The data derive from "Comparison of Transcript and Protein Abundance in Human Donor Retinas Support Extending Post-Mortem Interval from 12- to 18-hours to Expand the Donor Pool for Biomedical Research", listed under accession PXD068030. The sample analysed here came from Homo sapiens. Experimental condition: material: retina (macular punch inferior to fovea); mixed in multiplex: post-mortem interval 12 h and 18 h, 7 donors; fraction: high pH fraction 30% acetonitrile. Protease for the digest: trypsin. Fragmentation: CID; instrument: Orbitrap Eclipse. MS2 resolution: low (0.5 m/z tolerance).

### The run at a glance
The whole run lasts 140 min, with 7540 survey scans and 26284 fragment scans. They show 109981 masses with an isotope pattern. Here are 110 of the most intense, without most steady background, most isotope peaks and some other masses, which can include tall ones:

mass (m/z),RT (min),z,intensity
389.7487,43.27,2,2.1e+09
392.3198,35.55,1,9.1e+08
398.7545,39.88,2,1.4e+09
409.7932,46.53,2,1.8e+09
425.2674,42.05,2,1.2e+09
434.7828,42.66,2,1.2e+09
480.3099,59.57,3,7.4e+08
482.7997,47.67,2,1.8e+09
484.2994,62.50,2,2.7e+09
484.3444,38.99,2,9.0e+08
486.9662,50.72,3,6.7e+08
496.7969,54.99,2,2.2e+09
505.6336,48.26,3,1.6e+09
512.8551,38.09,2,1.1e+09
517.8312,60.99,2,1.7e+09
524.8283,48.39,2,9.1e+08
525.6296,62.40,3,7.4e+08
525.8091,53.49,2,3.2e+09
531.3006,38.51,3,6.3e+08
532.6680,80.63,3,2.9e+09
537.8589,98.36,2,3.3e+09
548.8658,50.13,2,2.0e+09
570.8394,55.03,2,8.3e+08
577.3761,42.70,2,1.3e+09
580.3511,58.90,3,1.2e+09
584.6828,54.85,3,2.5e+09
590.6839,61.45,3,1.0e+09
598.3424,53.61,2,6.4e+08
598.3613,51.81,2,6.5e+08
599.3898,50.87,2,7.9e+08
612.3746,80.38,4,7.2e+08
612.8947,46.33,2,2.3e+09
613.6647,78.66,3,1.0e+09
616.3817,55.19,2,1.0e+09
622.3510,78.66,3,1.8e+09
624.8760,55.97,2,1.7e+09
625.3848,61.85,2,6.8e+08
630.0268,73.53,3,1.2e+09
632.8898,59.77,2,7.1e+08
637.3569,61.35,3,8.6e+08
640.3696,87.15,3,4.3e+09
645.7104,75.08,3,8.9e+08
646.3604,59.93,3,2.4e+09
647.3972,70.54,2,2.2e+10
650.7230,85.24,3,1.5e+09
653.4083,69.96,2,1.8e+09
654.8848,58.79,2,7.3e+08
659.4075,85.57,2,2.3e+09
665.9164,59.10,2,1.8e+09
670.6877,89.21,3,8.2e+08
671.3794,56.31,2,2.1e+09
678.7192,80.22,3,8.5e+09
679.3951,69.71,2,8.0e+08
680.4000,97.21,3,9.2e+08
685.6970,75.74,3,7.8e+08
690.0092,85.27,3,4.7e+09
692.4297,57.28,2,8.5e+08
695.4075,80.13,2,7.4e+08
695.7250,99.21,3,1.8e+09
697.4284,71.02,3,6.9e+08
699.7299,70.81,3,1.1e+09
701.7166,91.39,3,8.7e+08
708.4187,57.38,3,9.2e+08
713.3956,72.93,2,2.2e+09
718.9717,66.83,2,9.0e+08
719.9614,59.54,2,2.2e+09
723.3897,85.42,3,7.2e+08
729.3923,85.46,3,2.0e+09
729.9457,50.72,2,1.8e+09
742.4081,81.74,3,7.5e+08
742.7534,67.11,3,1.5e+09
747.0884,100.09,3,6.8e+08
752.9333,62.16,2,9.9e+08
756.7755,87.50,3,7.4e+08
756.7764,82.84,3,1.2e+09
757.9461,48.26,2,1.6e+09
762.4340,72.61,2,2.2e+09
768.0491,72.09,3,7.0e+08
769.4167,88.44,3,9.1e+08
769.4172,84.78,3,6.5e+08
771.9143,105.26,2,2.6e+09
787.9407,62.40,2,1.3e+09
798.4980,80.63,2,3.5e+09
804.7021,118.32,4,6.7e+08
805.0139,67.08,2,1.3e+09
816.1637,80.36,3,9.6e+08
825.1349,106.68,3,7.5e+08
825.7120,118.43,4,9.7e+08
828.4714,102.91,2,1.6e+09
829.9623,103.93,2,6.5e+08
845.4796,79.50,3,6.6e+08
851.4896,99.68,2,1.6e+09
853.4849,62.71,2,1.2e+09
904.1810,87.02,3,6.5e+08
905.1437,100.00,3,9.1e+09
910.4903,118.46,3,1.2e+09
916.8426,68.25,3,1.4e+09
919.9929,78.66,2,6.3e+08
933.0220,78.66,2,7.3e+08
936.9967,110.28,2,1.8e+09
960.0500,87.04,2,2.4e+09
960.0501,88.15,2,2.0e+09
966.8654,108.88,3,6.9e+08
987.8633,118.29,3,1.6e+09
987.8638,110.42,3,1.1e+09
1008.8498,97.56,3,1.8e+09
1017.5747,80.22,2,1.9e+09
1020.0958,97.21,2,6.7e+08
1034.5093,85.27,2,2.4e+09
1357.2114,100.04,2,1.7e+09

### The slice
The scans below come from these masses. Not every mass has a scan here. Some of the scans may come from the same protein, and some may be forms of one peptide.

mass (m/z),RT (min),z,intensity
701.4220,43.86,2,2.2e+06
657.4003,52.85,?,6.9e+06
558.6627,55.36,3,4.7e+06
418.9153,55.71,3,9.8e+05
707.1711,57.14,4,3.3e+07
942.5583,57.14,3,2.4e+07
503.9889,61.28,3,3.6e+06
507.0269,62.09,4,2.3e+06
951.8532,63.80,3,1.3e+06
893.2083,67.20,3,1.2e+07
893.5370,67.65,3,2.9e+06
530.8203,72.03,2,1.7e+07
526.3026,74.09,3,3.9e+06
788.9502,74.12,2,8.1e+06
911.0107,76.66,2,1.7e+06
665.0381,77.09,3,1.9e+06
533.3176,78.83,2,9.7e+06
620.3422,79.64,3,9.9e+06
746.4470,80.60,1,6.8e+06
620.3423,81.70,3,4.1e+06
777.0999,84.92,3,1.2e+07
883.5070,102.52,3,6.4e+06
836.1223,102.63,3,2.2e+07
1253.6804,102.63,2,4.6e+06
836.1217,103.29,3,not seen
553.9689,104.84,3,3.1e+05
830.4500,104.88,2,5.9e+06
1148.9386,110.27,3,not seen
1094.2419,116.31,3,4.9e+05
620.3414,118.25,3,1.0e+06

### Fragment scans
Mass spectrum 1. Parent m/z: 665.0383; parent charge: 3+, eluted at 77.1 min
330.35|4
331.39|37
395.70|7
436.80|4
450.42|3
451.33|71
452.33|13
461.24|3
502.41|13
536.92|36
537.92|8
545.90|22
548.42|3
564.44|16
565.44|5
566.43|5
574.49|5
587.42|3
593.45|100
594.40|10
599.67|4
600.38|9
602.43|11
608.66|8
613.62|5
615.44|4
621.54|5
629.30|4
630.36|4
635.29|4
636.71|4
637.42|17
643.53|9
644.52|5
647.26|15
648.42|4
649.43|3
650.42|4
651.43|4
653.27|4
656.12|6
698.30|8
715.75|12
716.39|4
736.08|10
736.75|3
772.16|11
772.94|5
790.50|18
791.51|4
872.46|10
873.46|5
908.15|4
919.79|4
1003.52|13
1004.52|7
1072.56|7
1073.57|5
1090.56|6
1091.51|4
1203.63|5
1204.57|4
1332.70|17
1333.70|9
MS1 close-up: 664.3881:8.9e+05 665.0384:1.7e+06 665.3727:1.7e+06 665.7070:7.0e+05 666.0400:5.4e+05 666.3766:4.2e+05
Assignment: [TMTpro]-FEYQMSLEPIK[TMTpro]
Conf.: 99%
Alternatives: nothing close
Explained peaks:
y1 451.33
y2 564.44
y3++ 331.39
y4 790.50
b4 872.46
b5 1003.52
b5++ 502.41
b6 1090.56
b6++ 545.90
b7 1203.63
b7++ 602.43
b8 1332.70
b9++ 715.75
b10++ 772.16
y3-H2O 643.53
b6-H2O 1072.56
b6-H2O++ 536.92
b7-H2O++ 593.45
a3 716.39
y2 iso1 565.44
y4 iso1 791.51
b4 iso1 873.46
b5 iso1 1004.52
b6 iso1 1091.51
b7 iso1 1204.57
b8 iso1 1333.70

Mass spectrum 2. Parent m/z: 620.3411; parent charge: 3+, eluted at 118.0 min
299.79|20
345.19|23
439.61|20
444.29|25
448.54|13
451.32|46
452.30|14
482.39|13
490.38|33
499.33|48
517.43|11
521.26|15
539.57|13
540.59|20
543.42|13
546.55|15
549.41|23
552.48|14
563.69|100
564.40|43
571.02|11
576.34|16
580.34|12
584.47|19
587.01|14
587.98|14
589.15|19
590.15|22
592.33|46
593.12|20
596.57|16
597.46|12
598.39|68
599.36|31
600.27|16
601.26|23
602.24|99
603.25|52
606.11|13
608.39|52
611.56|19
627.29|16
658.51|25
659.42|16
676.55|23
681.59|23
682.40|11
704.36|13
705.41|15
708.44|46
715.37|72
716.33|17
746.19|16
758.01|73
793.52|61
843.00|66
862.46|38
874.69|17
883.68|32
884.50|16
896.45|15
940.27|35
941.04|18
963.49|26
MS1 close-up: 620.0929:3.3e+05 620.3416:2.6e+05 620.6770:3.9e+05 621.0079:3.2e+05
Assignment: [TMTpro]-M[Oxidation]VMTLTFGDVVAVR
Conf.: 65%
Alternatives: [TMTpro]-MVM[Oxidation]TLTFGDVVAVR (20%)
Explained peaks, taking the likeliest candidate:
y3 345.19
y4 444.29
y5 543.42
y6 658.51
y7 715.37
y8 862.46
y9 963.49
y9++ 482.39
y13++ 704.36
b5 896.45
b8++ 601.26
b10++ 708.44
b11++ 758.01
b12++ 793.52
b13++ 843.00
b8-H2O++ 592.33
y7 iso1 716.33

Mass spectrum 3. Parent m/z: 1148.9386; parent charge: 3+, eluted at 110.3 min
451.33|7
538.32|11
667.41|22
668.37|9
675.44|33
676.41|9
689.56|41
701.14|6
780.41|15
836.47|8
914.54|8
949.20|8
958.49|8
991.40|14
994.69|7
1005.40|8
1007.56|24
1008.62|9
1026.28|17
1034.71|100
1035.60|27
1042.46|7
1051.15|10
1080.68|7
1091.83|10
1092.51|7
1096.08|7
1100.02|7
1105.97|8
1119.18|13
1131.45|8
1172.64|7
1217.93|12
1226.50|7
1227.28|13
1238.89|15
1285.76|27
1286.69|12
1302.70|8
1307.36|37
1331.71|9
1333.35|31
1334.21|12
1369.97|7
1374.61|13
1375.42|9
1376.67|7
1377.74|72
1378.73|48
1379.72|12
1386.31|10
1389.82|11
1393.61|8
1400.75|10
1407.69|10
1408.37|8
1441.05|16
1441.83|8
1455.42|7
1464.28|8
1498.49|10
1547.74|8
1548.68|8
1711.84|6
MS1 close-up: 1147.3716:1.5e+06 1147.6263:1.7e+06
Assignment: [TMTpro]-EQIPWTLIDFYDNQPC[Carbamidomethyl]INLIESK[TMTpro]
Conf.: 99%
Alternatives: nothing close
Explained peaks:
y1 451.33
y2 538.32
y3 667.41
y4 780.41
y6 1007.56
y9 1377.74
y9++ 689.56
y15++ 1080.68
b3 675.44
b5 958.49
b7 1172.64
b8 1285.76
b9 1400.75
b10 1547.74
b14++ 1034.71
b19++ 1333.35
b20++ 1389.82
y20-H2O++ 1376.67
b6-NH3 1042.46
y3 iso1 668.37
b3 iso1 676.41
y6 iso1 1008.62
b8 iso1 1286.69
y9 iso1 1378.73
b10 iso1 1548.68

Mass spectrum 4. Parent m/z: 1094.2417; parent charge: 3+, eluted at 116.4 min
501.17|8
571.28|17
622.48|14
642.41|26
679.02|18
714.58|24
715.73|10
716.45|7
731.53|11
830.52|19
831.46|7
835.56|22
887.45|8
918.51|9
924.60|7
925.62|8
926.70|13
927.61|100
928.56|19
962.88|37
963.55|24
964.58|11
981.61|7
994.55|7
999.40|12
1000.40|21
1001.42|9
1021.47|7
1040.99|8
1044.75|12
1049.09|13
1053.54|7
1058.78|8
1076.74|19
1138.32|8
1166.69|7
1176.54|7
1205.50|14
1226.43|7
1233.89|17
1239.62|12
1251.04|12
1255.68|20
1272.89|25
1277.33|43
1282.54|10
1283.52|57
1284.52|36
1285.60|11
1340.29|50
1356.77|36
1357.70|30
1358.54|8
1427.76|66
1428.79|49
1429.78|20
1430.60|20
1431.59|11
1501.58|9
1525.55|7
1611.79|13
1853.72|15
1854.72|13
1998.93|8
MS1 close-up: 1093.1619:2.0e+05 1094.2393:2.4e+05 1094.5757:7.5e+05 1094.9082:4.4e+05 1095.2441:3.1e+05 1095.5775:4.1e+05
Assignment: [TMTpro]-ILEAVGLQDIAPSPAAFPN[Deamidated]FEDSTLFGR
Conf.: 85%
Alternatives: something else (15%)
Explained peaks:
y11 1283.52
y12 1430.60
y13 1501.58
y15++ 835.56
y17 1853.72
y17++ 927.61
y18++ 962.88
y23++ 1226.43
b4 731.53
b5 830.52
b6 887.45
b9++ 622.48
b10 1356.77
b10++ 679.02
b11 1427.76
b11++ 714.58
b13 1611.79
b17++ 999.40
b26++ 1525.55
y9-H2O 1053.54
y17-H2O++ 918.51
b3-H2O or y11++ 642.41
b5 iso1 831.46
y11 iso1 1284.52
b10 iso1 1357.70
b11 iso1 1428.79
y12 iso1 1431.59
y17 iso1 1854.72

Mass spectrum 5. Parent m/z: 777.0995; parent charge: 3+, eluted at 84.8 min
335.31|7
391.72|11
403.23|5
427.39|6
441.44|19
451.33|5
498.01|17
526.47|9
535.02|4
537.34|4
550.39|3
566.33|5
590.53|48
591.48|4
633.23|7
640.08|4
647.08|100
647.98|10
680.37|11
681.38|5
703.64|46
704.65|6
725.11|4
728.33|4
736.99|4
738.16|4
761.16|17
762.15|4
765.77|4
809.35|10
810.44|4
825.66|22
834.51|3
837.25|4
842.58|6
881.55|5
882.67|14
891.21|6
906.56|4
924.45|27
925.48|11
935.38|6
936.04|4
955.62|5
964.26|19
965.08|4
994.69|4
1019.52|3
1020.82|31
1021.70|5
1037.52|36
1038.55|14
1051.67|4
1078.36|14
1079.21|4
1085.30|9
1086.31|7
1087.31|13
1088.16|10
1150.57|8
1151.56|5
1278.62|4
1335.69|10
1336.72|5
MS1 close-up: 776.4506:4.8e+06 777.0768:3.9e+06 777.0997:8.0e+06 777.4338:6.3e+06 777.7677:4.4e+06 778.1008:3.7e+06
Assignment: [TMTpro]-HVQLVLGQLIDENYLDR
Conf.: 99%
Alternatives: nothing close
Explained peaks:
y3 403.23
y4 566.33
y5 680.37
y6 809.35
y7 924.45
y8 1037.52
y9 1150.57
y10 1278.62
y10++ 640.08
y11 1335.69
y12++ 725.11
b3++ 335.31
b4++ 391.72
b5 881.55
b5++ 441.44
b6 994.69
b6++ 498.01
b7 1051.67
b7++ 526.47
b8++ 590.53
b9++ 647.08
b10++ 703.64
b11++ 761.16
b12++ 825.66
b13++ 882.67
b14++ 964.26
b15++ 1020.82
b16++ 1078.36
y8-H2O 1019.52
y5 iso1 681.38
y6 iso1 810.44
y7 iso1 925.48
y8 iso1 1038.55
y9 iso1 1151.56
y11 iso1 1336.72

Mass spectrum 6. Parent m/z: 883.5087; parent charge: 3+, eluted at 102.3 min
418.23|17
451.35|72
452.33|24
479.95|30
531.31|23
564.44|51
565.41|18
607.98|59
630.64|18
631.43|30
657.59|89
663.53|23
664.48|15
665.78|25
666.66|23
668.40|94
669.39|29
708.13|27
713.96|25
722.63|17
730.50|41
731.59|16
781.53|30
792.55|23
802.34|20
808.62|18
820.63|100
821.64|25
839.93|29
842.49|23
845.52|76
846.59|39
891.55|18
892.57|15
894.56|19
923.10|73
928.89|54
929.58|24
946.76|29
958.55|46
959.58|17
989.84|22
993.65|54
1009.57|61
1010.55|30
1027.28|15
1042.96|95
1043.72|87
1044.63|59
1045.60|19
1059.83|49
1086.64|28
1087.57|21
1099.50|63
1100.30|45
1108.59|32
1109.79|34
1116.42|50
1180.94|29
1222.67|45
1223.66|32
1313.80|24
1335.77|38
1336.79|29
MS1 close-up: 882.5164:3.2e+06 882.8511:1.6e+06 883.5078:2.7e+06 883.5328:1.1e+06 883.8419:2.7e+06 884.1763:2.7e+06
Assignment: [TMTpro]-VNIVDLQQVINVDLIHIENR
Conf.: 99%
Alternatives: nothing close
Explained peaks:
y3 418.23
y4 531.31
y5 668.40
y6 781.53
y7 894.56
y8 1009.57
y9 1108.59
y10 1222.67
y11 1335.77
y14+++ 564.44
b3 631.43
b4 730.50
b5 845.52
b6 958.55
b6++ 479.95
b7 1086.64
b9 1313.80
b10++ 713.96
b12++ 820.63
b16++ 1059.83
b17++ 1116.42
b18++ 1180.94
y5 iso1 669.39
b4 iso1 731.59
b5 iso1 846.59
b6 iso1 959.58
y8 iso1 1010.55
b7 iso1 1087.57
y10 iso1 1223.66
y11 iso1 1336.79

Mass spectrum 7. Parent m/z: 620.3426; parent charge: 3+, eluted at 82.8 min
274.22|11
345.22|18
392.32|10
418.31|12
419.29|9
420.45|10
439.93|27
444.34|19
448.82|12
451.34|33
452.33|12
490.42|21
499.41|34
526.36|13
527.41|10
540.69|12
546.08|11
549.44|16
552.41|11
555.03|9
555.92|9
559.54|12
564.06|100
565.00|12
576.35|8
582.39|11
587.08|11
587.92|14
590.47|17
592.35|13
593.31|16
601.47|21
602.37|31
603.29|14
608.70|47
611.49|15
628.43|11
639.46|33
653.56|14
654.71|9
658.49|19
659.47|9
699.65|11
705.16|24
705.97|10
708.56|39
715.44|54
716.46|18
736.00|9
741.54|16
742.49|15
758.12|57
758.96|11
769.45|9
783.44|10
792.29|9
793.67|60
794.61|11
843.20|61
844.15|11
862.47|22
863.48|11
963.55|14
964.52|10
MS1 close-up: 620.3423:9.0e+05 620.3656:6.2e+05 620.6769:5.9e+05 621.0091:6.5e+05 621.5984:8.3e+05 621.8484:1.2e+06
Assignment: [TMTpro]-M[Oxidation]VMTLTFGDVVAVR
Conf.: 80%
Alternatives: [TMTpro]-MVM[Oxidation]TLTFGDVVAVR (10%)
Explained peaks, taking the likeliest candidate:
y2 274.22
y3 345.22
y4 444.34
y6 658.49
y7 715.44
y8 862.47
y9 963.55
b4 783.44
b6++ 499.41
b8++ 601.47
b10++ 708.56
b11++ 758.12
b12++ 793.67
b13++ 843.20
y5-NH3 526.36
b7-H2O++ 564.06
y6 iso1 659.47
y7 iso1 716.46
y8 iso1 863.48
y9 iso1 964.52

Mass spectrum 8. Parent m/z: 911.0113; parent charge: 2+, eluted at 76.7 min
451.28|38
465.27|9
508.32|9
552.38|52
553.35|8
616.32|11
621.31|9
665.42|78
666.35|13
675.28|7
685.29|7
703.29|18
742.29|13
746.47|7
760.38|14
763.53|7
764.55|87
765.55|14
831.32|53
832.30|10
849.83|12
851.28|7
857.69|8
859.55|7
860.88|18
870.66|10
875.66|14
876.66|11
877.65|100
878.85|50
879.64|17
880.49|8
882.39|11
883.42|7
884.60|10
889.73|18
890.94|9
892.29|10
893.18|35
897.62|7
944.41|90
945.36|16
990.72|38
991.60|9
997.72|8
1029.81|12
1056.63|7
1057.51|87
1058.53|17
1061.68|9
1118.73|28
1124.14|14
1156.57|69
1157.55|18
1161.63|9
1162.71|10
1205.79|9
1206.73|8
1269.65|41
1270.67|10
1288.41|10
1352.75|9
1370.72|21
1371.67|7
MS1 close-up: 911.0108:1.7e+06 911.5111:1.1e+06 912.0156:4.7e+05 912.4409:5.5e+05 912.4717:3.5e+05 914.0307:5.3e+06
Assignment: [TMTpro]-C[Carbamidomethyl]C[Trioxidation]SGAIIVLTK[TMTpro]
Conf.: 90%
Alternatives: nothing close
Explained peaks:
y1 451.28
y2 552.38
y3 665.42
y4 764.55
y5 877.65
y6 990.72
y7 1061.68
y8 1118.73
y9 1205.79
b1 465.27
b2 616.32
b3 703.29
b4 760.38
b5 831.32
b6 944.41
b7 1057.51
b8 1156.57
b9 1269.65
b10 1370.72
y4-H2O 746.47
y5-H2O 859.55
b3-H2O 685.29
b4-H2O 742.29
b10-H2O 1352.75
a3 675.28
y2 iso1 553.35
y3 iso1 666.35
y4 iso1 765.55
b5 iso1 832.30
b6 iso1 945.36
y6 iso1 991.60
b7 iso1 1058.53
b8 iso1 1157.55
y9 iso1 1206.73
b9 iso1 1270.67
b10 iso1 1371.67

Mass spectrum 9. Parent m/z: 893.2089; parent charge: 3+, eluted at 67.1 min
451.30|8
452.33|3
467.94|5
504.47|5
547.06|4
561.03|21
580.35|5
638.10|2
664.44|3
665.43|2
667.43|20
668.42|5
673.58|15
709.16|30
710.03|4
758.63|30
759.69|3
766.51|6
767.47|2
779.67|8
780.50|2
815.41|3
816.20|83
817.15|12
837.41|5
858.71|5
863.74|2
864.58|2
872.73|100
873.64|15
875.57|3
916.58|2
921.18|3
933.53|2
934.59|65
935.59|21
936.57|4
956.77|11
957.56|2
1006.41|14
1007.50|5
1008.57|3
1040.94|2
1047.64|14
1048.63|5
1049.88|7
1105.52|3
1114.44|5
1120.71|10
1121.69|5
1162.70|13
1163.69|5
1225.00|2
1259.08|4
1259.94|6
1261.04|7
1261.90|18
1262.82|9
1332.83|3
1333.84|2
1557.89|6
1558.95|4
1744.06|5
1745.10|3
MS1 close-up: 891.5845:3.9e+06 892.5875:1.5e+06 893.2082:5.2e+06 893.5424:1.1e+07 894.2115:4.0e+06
Assignment: [TMTpro]-K[TMTpro]GVNLPGAAVDLPAVSEK[TMTpro]
Conf.: 99%
Alternatives: nothing close
Explained peaks:
y1 451.30
y2 580.35
y3 667.43
y4 766.51
y5 837.41
y6 934.59
y6++ 467.94
y7 1047.64
y8 1162.70
y9 1261.90
y10 1332.83
y13 1557.89
y13++ 779.67
b4++ 504.47
b5 1120.71
b5++ 561.03
b7++ 638.10
b8++ 673.58
b9++ 709.16
b10++ 758.63
b11++ 816.20
b12 1744.06
b12++ 872.73
b13++ 921.18
b14++ 956.77
b15++ 1006.41
b16++ 1049.88
y6-H2O 916.58
y16-H2O++ 933.53
b3-H2O 875.57
y1 iso1 452.33
y3 iso1 668.42
y4 iso1 767.47
y6 iso1 935.59
y7 iso1 1048.63
b5 iso1 1121.69
y8 iso1 1163.69
y9 iso1 1262.82
y10 iso1 1333.84
y13 iso1 1558.95
b12 iso1 1745.10

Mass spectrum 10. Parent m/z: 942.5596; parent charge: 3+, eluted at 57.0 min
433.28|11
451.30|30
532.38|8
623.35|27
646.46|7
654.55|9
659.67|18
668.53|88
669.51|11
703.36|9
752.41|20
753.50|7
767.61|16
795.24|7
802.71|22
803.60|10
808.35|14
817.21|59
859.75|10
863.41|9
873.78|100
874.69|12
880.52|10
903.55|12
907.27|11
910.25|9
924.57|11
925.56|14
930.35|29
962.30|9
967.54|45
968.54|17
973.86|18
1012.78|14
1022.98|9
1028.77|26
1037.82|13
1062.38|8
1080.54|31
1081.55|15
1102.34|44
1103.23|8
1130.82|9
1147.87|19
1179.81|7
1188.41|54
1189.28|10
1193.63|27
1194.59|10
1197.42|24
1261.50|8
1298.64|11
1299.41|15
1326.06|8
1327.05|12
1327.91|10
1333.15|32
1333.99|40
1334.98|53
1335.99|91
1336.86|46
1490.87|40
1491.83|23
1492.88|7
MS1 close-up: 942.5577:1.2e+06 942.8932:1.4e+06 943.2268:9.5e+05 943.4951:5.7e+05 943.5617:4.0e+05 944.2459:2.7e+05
Assignment: [TMTpro]-QVGNVTK[TMTpro]PTVIISQEGDK[TMTpro]
Conf.: 99%
Alternatives: nothing close
Explained peaks:
y1 451.30
y3 623.35
y4 752.41
y5 880.52
y6 967.54
y7 1080.54
y8 1193.63
y11 1490.87
y12++ 962.30
y13++ 1012.78
y14++ 1062.38
y16++ 1147.87
y17++ 1197.42
b1 433.28
b2 532.38
b4 703.36
b6 903.55
b7 1335.99
b7++ 668.53
b9++ 767.61
b10++ 817.21
b11++ 873.78
b12++ 930.35
b13++ 973.86
b14++ 1037.82
b15++ 1102.34
b16++ 1130.82
b17++ 1188.41
y5-NH3 863.41
b14-H2O++ 1028.77
y4 iso1 753.50
y6 iso1 968.54
y7 iso1 1081.55
y8 iso1 1194.59
b7 iso1 1336.86
y11 iso1 1491.83

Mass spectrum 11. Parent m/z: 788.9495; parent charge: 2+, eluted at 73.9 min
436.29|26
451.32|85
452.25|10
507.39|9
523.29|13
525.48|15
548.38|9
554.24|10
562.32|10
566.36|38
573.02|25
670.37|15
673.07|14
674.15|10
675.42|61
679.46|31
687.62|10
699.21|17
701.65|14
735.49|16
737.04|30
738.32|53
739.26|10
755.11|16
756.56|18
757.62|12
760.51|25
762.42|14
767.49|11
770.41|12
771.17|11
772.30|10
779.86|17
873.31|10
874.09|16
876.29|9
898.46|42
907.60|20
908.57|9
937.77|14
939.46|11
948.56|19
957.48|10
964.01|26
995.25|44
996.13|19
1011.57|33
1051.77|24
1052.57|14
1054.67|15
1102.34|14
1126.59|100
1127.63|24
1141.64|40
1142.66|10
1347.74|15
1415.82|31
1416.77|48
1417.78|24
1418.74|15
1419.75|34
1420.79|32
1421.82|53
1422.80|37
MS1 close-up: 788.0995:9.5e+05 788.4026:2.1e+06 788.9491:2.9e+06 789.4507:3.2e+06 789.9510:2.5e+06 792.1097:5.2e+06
Assignment: [TMTpro]-MSFDIIDK[TMTpro]
Conf.: 99%
Alternatives: nothing close
Explained peaks:
y1 451.32
y2 566.36
y3 679.46
y5 907.60
y6 1054.67
y7 1141.64
b1 436.29
b2 523.29
b3 670.37
b5 898.46
b6 1011.57
b7 1126.59
y2-H2O 548.38
precursor-H2O++ 779.86
y1 iso1 452.25
y5 iso1 908.57
b7 iso1 1127.63
y7 iso1 1142.66

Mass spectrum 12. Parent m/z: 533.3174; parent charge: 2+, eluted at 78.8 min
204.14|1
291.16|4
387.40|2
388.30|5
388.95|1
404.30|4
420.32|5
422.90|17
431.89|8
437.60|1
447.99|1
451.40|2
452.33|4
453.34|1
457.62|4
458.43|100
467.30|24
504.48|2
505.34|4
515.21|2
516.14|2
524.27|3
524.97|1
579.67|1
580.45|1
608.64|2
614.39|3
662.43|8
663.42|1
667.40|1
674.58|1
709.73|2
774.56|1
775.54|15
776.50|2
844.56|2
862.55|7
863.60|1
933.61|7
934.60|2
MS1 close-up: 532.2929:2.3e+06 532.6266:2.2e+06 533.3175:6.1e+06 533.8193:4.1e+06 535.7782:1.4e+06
Assignment: [TMTpro]-FPILSAN
Conf.: 99%
Alternatives: nothing close
Explained peaks:
y2 204.14
y3 291.16
y4 404.30
y6 614.39
b1 452.33
b3 662.43
b4 775.54
b5 862.55
b6 933.61
precursor-H2O++ 524.27
b1 iso1 453.34
b3 iso1 663.42
b4 iso1 776.50
b5 iso1 863.60
b6 iso1 934.60

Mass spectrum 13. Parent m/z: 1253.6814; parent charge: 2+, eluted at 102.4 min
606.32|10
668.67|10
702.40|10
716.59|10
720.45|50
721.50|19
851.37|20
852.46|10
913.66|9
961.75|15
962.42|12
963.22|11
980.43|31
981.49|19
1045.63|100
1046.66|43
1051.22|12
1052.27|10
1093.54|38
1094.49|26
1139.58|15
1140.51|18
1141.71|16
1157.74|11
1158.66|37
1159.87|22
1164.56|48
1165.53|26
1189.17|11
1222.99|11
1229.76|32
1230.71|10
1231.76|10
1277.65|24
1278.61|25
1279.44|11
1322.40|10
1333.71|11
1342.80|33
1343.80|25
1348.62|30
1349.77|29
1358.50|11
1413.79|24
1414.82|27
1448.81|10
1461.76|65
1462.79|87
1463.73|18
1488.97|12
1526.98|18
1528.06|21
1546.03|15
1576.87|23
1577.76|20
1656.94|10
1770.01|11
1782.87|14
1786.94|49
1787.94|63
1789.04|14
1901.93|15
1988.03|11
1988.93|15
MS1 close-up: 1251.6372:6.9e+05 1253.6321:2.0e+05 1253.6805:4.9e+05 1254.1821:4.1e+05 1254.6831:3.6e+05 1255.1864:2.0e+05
Assignment: [TMTpro]-TLSNPLDLALALETTNSLC[Carbamidomethyl]R
Conf.: 99%
Alternatives: nothing close
Explained peaks:
y7 851.37
y8 980.43
y9 1093.54
y10 1164.56
y11 1277.65
y12 1348.62
y13 1461.76
y14 1576.87
y16 1786.94
y18 1988.03
y19++ 1051.22
b3 606.32
b4 720.45
b7 1045.63
b8 1158.66
b9 1229.76
b10 1342.80
b11 1413.79
b12 1526.98
y8-H2O 962.42
b4-H2O 702.40
b6-NH3 913.66
b4 iso1 721.50
y7 iso1 852.46
y8 iso1 981.49
b7 iso1 1046.66
y9 iso1 1094.49
y10 iso1 1165.53
b9 iso1 1230.71
b10 iso1 1343.80
y12 iso1 1349.77
b12 iso1 1528.06
y14 iso1 1577.76
y16 iso1 1787.94
y18 iso1 1988.93

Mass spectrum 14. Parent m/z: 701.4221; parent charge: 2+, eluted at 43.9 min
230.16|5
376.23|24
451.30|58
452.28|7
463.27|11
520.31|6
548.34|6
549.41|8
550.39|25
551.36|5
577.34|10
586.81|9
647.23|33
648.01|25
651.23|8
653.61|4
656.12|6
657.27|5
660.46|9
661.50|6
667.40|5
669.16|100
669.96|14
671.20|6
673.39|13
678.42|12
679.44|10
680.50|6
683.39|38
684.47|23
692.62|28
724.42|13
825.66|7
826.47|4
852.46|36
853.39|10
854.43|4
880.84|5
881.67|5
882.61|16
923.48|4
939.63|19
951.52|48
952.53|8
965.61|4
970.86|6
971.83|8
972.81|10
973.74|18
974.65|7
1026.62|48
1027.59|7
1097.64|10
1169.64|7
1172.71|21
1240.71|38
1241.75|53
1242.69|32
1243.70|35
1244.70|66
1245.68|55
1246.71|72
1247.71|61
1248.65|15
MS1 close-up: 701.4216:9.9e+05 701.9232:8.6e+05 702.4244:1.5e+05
Assignment: [TMTpro]-ASGGFQVK[TMTpro]
Conf.: 99%
Alternatives: nothing close
Explained peaks:
y1 451.30
y2 550.39
y3 678.42
y4 825.66
y5 882.61
y6 939.63
y7 1026.62
b1 376.23
b2 463.27
b3 520.31
b4 577.34
b5 724.42
b6 852.46
b7 951.52
y3-H2O 660.46
a7 923.48
precursor-H2O++ 692.62
y1 iso1 452.28
y2 iso1 551.36
y4 iso1 826.47
b6 iso1 853.39
b7 iso1 952.53
y7 iso1 1027.59

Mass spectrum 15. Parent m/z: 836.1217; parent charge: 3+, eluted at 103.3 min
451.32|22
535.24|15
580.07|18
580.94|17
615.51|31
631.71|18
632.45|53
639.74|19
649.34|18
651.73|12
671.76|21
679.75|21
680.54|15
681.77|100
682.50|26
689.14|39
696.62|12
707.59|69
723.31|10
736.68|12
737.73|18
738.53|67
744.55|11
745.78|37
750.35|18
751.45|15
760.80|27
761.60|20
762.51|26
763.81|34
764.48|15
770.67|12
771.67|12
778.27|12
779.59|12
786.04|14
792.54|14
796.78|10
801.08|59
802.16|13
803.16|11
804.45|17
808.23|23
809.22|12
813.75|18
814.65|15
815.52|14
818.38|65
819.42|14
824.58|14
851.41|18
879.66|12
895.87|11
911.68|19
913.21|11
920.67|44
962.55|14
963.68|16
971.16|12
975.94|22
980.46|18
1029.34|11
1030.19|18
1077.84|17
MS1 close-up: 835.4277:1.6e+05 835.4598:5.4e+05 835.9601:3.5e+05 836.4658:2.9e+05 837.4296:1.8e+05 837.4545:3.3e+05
Assignment: [TMTpro]-TLSNPLDLALALETTNSLC[Carbamidomethyl]R
Conf.: 90%
Alternatives: nothing close
Explained peaks:
y4 535.24
y5 649.34
y6 750.35
y7 851.41
y8 980.46
b9++ 615.51
b11++ 707.59
b12++ 763.81
b17++ 1030.19
b15-H2O++ 920.67

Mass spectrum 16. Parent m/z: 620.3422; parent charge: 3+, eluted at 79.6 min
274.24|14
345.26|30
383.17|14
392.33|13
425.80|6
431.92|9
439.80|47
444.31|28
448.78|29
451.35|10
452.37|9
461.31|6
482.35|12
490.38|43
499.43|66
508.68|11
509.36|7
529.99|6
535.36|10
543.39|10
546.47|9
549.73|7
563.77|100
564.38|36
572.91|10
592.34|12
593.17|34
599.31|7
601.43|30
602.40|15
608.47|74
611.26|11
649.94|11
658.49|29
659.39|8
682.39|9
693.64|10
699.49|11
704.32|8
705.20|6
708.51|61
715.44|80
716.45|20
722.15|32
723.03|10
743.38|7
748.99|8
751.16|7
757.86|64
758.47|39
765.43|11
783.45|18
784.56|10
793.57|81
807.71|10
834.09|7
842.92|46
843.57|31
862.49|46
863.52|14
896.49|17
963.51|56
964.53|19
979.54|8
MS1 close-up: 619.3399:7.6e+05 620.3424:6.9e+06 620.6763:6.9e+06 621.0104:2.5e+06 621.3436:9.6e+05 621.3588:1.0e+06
Assignment: [TMTpro]-MVM[Oxidation]TLTFGDVVAVR
Conf.: 50%
Alternatives: [TMTpro]-M[Oxidation]VMTLTFGDVVAVR (45%)
Explained peaks, taking the likeliest candidate:
y2 274.24
y3 345.26
y4 444.31
y5 543.39
y6 658.49
y7 715.44
y8 862.49
y8++ 431.92
y9 963.51
y9++ 482.35
b2 535.36
b3 682.39
b4 783.45
b5 896.49
b7++ 572.91
b8++ 601.43
b10++ 708.51
b11++ 757.86
b12++ 793.57
b13++ 842.92
y10-H2O++ 529.99
b4-H2O 765.43
b6-H2O 979.54
b8-H2O++ 592.34
b9-H2O++ 649.94
b10-H2O++ 699.49
b11-H2O++ 748.99
b13-H2O++ 834.09
y6 iso1 659.39
y7 iso1 716.45
b4 iso1 784.56
y8 iso1 863.52
y9 iso1 964.53

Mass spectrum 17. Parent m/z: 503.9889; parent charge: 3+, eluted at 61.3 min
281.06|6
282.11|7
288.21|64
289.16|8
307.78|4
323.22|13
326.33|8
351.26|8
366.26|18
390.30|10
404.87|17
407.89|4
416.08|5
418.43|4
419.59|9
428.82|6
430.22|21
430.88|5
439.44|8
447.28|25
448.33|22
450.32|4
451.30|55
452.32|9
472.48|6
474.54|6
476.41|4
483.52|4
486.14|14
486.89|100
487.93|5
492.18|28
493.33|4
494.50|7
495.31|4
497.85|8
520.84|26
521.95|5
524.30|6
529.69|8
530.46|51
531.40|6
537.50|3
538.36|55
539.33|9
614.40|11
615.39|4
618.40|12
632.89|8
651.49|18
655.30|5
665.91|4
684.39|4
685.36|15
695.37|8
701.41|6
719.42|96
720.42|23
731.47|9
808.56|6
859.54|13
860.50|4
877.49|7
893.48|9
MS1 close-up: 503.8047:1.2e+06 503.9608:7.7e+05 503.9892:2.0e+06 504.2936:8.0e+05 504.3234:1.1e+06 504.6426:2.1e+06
Assignment: [TMTpro]-ELAIQISK[TMTpro]
Conf.: 99%
Alternatives: nothing close
Explained peaks:
y1 451.30
y2 538.36
y3 651.49
y4++ 390.30
y5++ 447.28
b3 618.40
b4 731.47
b4++ 366.26
b5 859.54
b5++ 430.22
b6++ 486.89
b7++ 530.46
y1 iso1 452.32
y2 iso1 539.33
b5 iso1 860.50

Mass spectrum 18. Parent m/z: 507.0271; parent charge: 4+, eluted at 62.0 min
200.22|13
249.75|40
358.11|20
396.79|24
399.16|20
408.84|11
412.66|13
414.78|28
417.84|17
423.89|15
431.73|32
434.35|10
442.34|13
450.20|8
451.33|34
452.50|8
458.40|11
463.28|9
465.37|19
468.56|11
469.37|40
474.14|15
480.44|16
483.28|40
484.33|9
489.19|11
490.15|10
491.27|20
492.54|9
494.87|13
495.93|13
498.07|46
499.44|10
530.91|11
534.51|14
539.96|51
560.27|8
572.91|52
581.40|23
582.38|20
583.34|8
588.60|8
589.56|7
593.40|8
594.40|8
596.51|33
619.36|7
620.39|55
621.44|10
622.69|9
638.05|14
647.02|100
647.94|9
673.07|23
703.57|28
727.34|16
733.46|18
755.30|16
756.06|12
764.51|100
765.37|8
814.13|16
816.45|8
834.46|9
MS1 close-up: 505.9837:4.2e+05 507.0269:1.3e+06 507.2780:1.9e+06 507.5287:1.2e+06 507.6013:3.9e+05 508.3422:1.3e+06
Assignment: [TMTpro]-WELTILHTNDVHSR
Conf.: 99%
Alternatives: nothing close
Explained peaks:
y3 399.16
y3++ 200.22
y4 498.07
y4++ 249.75
y6 727.34
y7++ 414.78
y8++ 483.28
y9++ 539.96
y10++ 596.51
y11++ 647.02
y11+++ 431.73
y12++ 703.57
y12+++ 469.37
b1 491.27
b2 620.39
b3 733.46
b4 834.46
b10++ 764.51
b11++ 814.13
b12+++ 588.60
b4-H2O 816.45
a1 463.28
b2 iso1 621.44

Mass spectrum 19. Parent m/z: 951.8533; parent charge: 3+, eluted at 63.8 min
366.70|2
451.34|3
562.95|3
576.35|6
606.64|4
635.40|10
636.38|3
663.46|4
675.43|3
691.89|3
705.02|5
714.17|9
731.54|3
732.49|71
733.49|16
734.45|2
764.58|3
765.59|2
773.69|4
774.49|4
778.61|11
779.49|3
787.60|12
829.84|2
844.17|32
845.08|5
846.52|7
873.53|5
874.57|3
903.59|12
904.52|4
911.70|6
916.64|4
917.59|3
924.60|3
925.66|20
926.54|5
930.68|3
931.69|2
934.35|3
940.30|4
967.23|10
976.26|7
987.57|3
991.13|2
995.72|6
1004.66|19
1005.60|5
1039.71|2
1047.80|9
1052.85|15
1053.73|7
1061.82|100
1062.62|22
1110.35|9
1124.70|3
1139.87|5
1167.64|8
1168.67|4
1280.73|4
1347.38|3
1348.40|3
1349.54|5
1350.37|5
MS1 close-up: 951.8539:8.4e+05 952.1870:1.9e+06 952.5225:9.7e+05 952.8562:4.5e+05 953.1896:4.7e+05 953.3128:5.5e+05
Assignment: [TMTpro]-GVDVVVGGHSNTFLYTGNPPSK[TMTpro]
Conf.: 99%
Alternatives: nothing close
Explained peaks:
y1 451.34
y3 635.40
y4 732.49
y5 846.52
y6 903.59
y8 1167.64
y9 1280.73
y16++ 991.13
y19++ 1139.87
b3 576.35
b4 675.43
b5 774.49
b6 873.53
b7 930.68
b9 1124.70
b11++ 663.46
b12++ 714.17
b13++ 787.60
b14++ 844.17
b15++ 925.66
b16++ 976.26
b18++ 1061.82
b19++ 1110.35
b13-H2O++ 778.61
b16-H2O++ 967.23
b18-H2O++ 1052.85
y7 or b17++ 1004.66
y3 iso1 636.38
y4 iso1 733.49
b6 iso1 874.57
y6 iso1 904.52
y8 iso1 1168.67

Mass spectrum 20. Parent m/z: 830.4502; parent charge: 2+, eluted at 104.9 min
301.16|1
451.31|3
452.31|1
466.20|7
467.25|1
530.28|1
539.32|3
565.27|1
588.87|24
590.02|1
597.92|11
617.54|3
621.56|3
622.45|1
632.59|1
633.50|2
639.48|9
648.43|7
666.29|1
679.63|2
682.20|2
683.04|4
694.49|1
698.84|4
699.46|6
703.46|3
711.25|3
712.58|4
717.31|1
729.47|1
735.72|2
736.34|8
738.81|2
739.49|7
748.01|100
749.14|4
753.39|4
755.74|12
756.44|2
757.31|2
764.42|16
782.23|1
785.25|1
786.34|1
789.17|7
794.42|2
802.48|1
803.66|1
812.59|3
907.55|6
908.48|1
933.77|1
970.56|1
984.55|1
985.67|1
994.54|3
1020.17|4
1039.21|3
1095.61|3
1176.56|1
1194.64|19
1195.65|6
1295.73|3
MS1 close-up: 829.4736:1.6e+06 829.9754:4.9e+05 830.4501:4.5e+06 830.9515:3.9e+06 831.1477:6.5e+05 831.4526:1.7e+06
Assignment: [TMTpro]-FNLDLSTVTQAF
Conf.: 99%
Alternatives: nothing close
Explained peaks:
y4 466.20
y5 565.27
y7 753.39
b5 907.55
b6 994.54
b7 1095.61
b8 1194.64
b9 1295.73
y6-H2O 648.43
y7-NH3 736.34
y4 iso1 467.25
b5 iso1 908.48
b8 iso1 1195.65

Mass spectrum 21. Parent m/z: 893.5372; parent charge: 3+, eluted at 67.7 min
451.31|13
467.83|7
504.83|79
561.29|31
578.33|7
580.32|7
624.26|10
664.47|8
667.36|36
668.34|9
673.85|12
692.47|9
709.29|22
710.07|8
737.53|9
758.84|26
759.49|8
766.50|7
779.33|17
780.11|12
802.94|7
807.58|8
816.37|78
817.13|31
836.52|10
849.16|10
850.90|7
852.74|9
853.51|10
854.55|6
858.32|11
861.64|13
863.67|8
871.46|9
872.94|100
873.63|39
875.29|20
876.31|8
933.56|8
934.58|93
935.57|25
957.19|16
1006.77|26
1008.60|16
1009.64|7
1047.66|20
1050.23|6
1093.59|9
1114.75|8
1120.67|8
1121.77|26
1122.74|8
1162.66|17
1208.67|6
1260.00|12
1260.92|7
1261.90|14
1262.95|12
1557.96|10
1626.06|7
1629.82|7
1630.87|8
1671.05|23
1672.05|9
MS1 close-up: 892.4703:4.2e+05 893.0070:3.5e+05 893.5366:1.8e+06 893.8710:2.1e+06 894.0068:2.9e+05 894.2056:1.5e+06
Relative to scan 9, this peptide measures about 0.98 Da heavier. Shared peaks include scan 9's y4, y6, y6++, y7, y8, y9, y13 and y13++.
Assignment: [TMTpro]-K[TMTpro]GVN[Deamidated]LPGAAVDLPAVSEK[TMTpro]
Conf.: 95%
Alternatives: nothing close
Explained peaks:
y1 451.31
y2 580.32
y3 667.36
y4 766.50
y6 934.58
y6++ 467.83
y7 1047.66
y8 1162.66
y9 1261.90
y13 1557.96
y13++ 779.33
y14 1671.05
b1 737.53
b4 1008.60
b4++ 504.83
b5 1121.77
b5++ 561.29
b8++ 673.85
b9++ 709.29
b10++ 758.84
b11++ 816.37
b12++ 872.94
b14++ 957.19
b15++ 1006.77
b16++ 1050.23
b17++ 1114.75
b11-H2O++ 807.58
y3 iso1 668.34
y6 iso1 935.57
b4 iso1 1009.64
b5 iso1 1122.74
y9 iso1 1262.95
y14 iso1 1672.05

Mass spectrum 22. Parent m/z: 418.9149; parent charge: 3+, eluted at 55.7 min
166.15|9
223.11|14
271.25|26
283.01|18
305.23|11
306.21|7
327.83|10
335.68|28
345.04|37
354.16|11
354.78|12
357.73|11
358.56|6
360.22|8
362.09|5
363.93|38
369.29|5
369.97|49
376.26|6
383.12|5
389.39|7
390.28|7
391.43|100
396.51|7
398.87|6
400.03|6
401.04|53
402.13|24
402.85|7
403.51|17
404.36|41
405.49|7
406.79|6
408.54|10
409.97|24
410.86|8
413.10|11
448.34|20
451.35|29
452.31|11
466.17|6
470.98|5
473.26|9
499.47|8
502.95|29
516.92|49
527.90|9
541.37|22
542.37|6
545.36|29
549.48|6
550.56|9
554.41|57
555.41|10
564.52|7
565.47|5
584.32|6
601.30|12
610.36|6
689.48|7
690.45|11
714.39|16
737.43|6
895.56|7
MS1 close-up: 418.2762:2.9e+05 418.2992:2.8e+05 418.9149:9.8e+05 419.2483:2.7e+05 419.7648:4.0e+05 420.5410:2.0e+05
Assignment: [TMTpro]-VHLQLHGF
Conf.: 99%
Alternatives: nothing close
Explained peaks:
y1 166.15
y2 223.11
y3 360.22
y4 473.26
y5 601.30
y6 714.39
y6++ 357.73
b1 404.36
b2 541.37
b2++ 271.25
b3++ 327.83
b5 895.56
b5++ 448.34
b6++ 516.92
b6+++ 345.04
b7++ 545.36
b7+++ 363.93
y5-NH3 584.32
a1 376.26
precursor-H2O+++ 413.10
b1 iso1 405.49
b2 iso1 542.37

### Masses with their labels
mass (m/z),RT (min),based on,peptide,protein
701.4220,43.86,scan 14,[TMTpro]-ASGGFQVK[TMTpro],CRYL1
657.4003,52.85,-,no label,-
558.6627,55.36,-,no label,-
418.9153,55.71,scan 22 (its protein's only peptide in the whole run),[TMTpro]-VHLQLHGF,SARM1 (rests on one peptide)
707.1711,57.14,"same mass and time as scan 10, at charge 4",[TMTpro]-QVGNVTK[TMTpro]PTVIISQEGDK[TMTpro],FABP7
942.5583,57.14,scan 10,[TMTpro]-QVGNVTK[TMTpro]PTVIISQEGDK[TMTpro],FABP7
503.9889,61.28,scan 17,[TMTpro]-ELAIQISK[TMTpro],ITGA1
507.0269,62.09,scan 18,[TMTpro]-WELTILHTNDVHSR,NT5E
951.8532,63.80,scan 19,[TMTpro]-GVDVVVGGHSNTFLYTGNPPSK[TMTpro],NT5E
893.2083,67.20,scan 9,[TMTpro]-K[TMTpro]GVNLPGAAVDLPAVSEK[TMTpro],PKM
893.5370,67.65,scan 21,[TMTpro]-K[TMTpro]GVN[Deamidated]LPGAAVDLPAVSEK[TMTpro],PKM
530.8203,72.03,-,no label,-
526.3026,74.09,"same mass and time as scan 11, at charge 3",[TMTpro]-MSFDIIDK[TMTpro],SUGP2
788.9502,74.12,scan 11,[TMTpro]-MSFDIIDK[TMTpro],SUGP2
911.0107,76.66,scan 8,[TMTpro]-C[Carbamidomethyl]C[Trioxidation]SGAIIVLTK[TMTpro],PKM
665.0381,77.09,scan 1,[TMTpro]-FEYQMSLEPIK[TMTpro],ITGA1
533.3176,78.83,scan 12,[TMTpro]-FPILSAN,NT5E
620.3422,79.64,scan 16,[TMTpro]-MVM[Oxidation]TLTFGDVVAVR (site uncertain),FABP7
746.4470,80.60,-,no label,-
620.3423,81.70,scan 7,[TMTpro]-M[Oxidation]VMTLTFGDVVAVR (site uncertain),FABP7
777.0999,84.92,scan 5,[TMTpro]-HVQLVLGQLIDENYLDR,UFL1
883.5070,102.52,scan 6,[TMTpro]-VNIVDLQQVINVDLIHIENR,UFL1
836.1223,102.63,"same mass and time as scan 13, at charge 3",[TMTpro]-TLSNPLDLALALETTNSLC[Carbamidomethyl]R,SUGP2
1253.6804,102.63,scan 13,[TMTpro]-TLSNPLDLALALETTNSLC[Carbamidomethyl]R,SUGP2
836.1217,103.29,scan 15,[TMTpro]-TLSNPLDLALALETTNSLC[Carbamidomethyl]R,SUGP2
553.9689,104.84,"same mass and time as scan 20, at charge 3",[TMTpro]-FNLDLSTVTQAF,TERF2IP
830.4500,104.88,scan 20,[TMTpro]-FNLDLSTVTQAF,TERF2IP
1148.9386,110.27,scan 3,[TMTpro]-EQIPWTLIDFYDNQPC[Carbamidomethyl]INLIESK[TMTpro],MYO5A
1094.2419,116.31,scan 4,[TMTpro]-ILEAVGLQDIAPSPAAFPN[Deamidated]FEDSTLFGR,SUGP2
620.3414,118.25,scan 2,[TMTpro]-M[Oxidation]VMTLTFGDVVAVR (site uncertain),FABP7

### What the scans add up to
- Scans 1 and 17: 2 peptides of Integrin alpha-1 (ITGA1, P56199). These scans cover residues 536-546 and 1126-1133 of its 1179 residues.
- Scans 2, 7, 10 and 16: 2 peptides of Fatty acid-binding protein, brain (FABP7, O15540). These scans cover residues 32-49 and 114-127 of its 132 residues.
- Scans 4, 11, 13 and 15: 3 peptides of SURP and G-patch domain-containing protein 2 (SUGP2, Q8IX01). These scans cover residues 314-321, 458-477 and 498-525 of its 1082 residues.
- Scans 5 and 6: 2 peptides of E3 UFM1-protein ligase 1 (UFL1, O94874). These scans cover residues 77-96 and 106-122 of its 794 residues.
- Scans 8, 9 and 21: 2 peptides of Pyruvate kinase PKM (PKM, P14618). These scans cover residues 207-224 and 423-433 of its 531 residues.
- Scans 12, 18 and 19: 3 peptides of 5'-nucleotidase (NT5E, P21589). These scans cover residues 27-40, 137-143 and 235-256 of its 574 residues.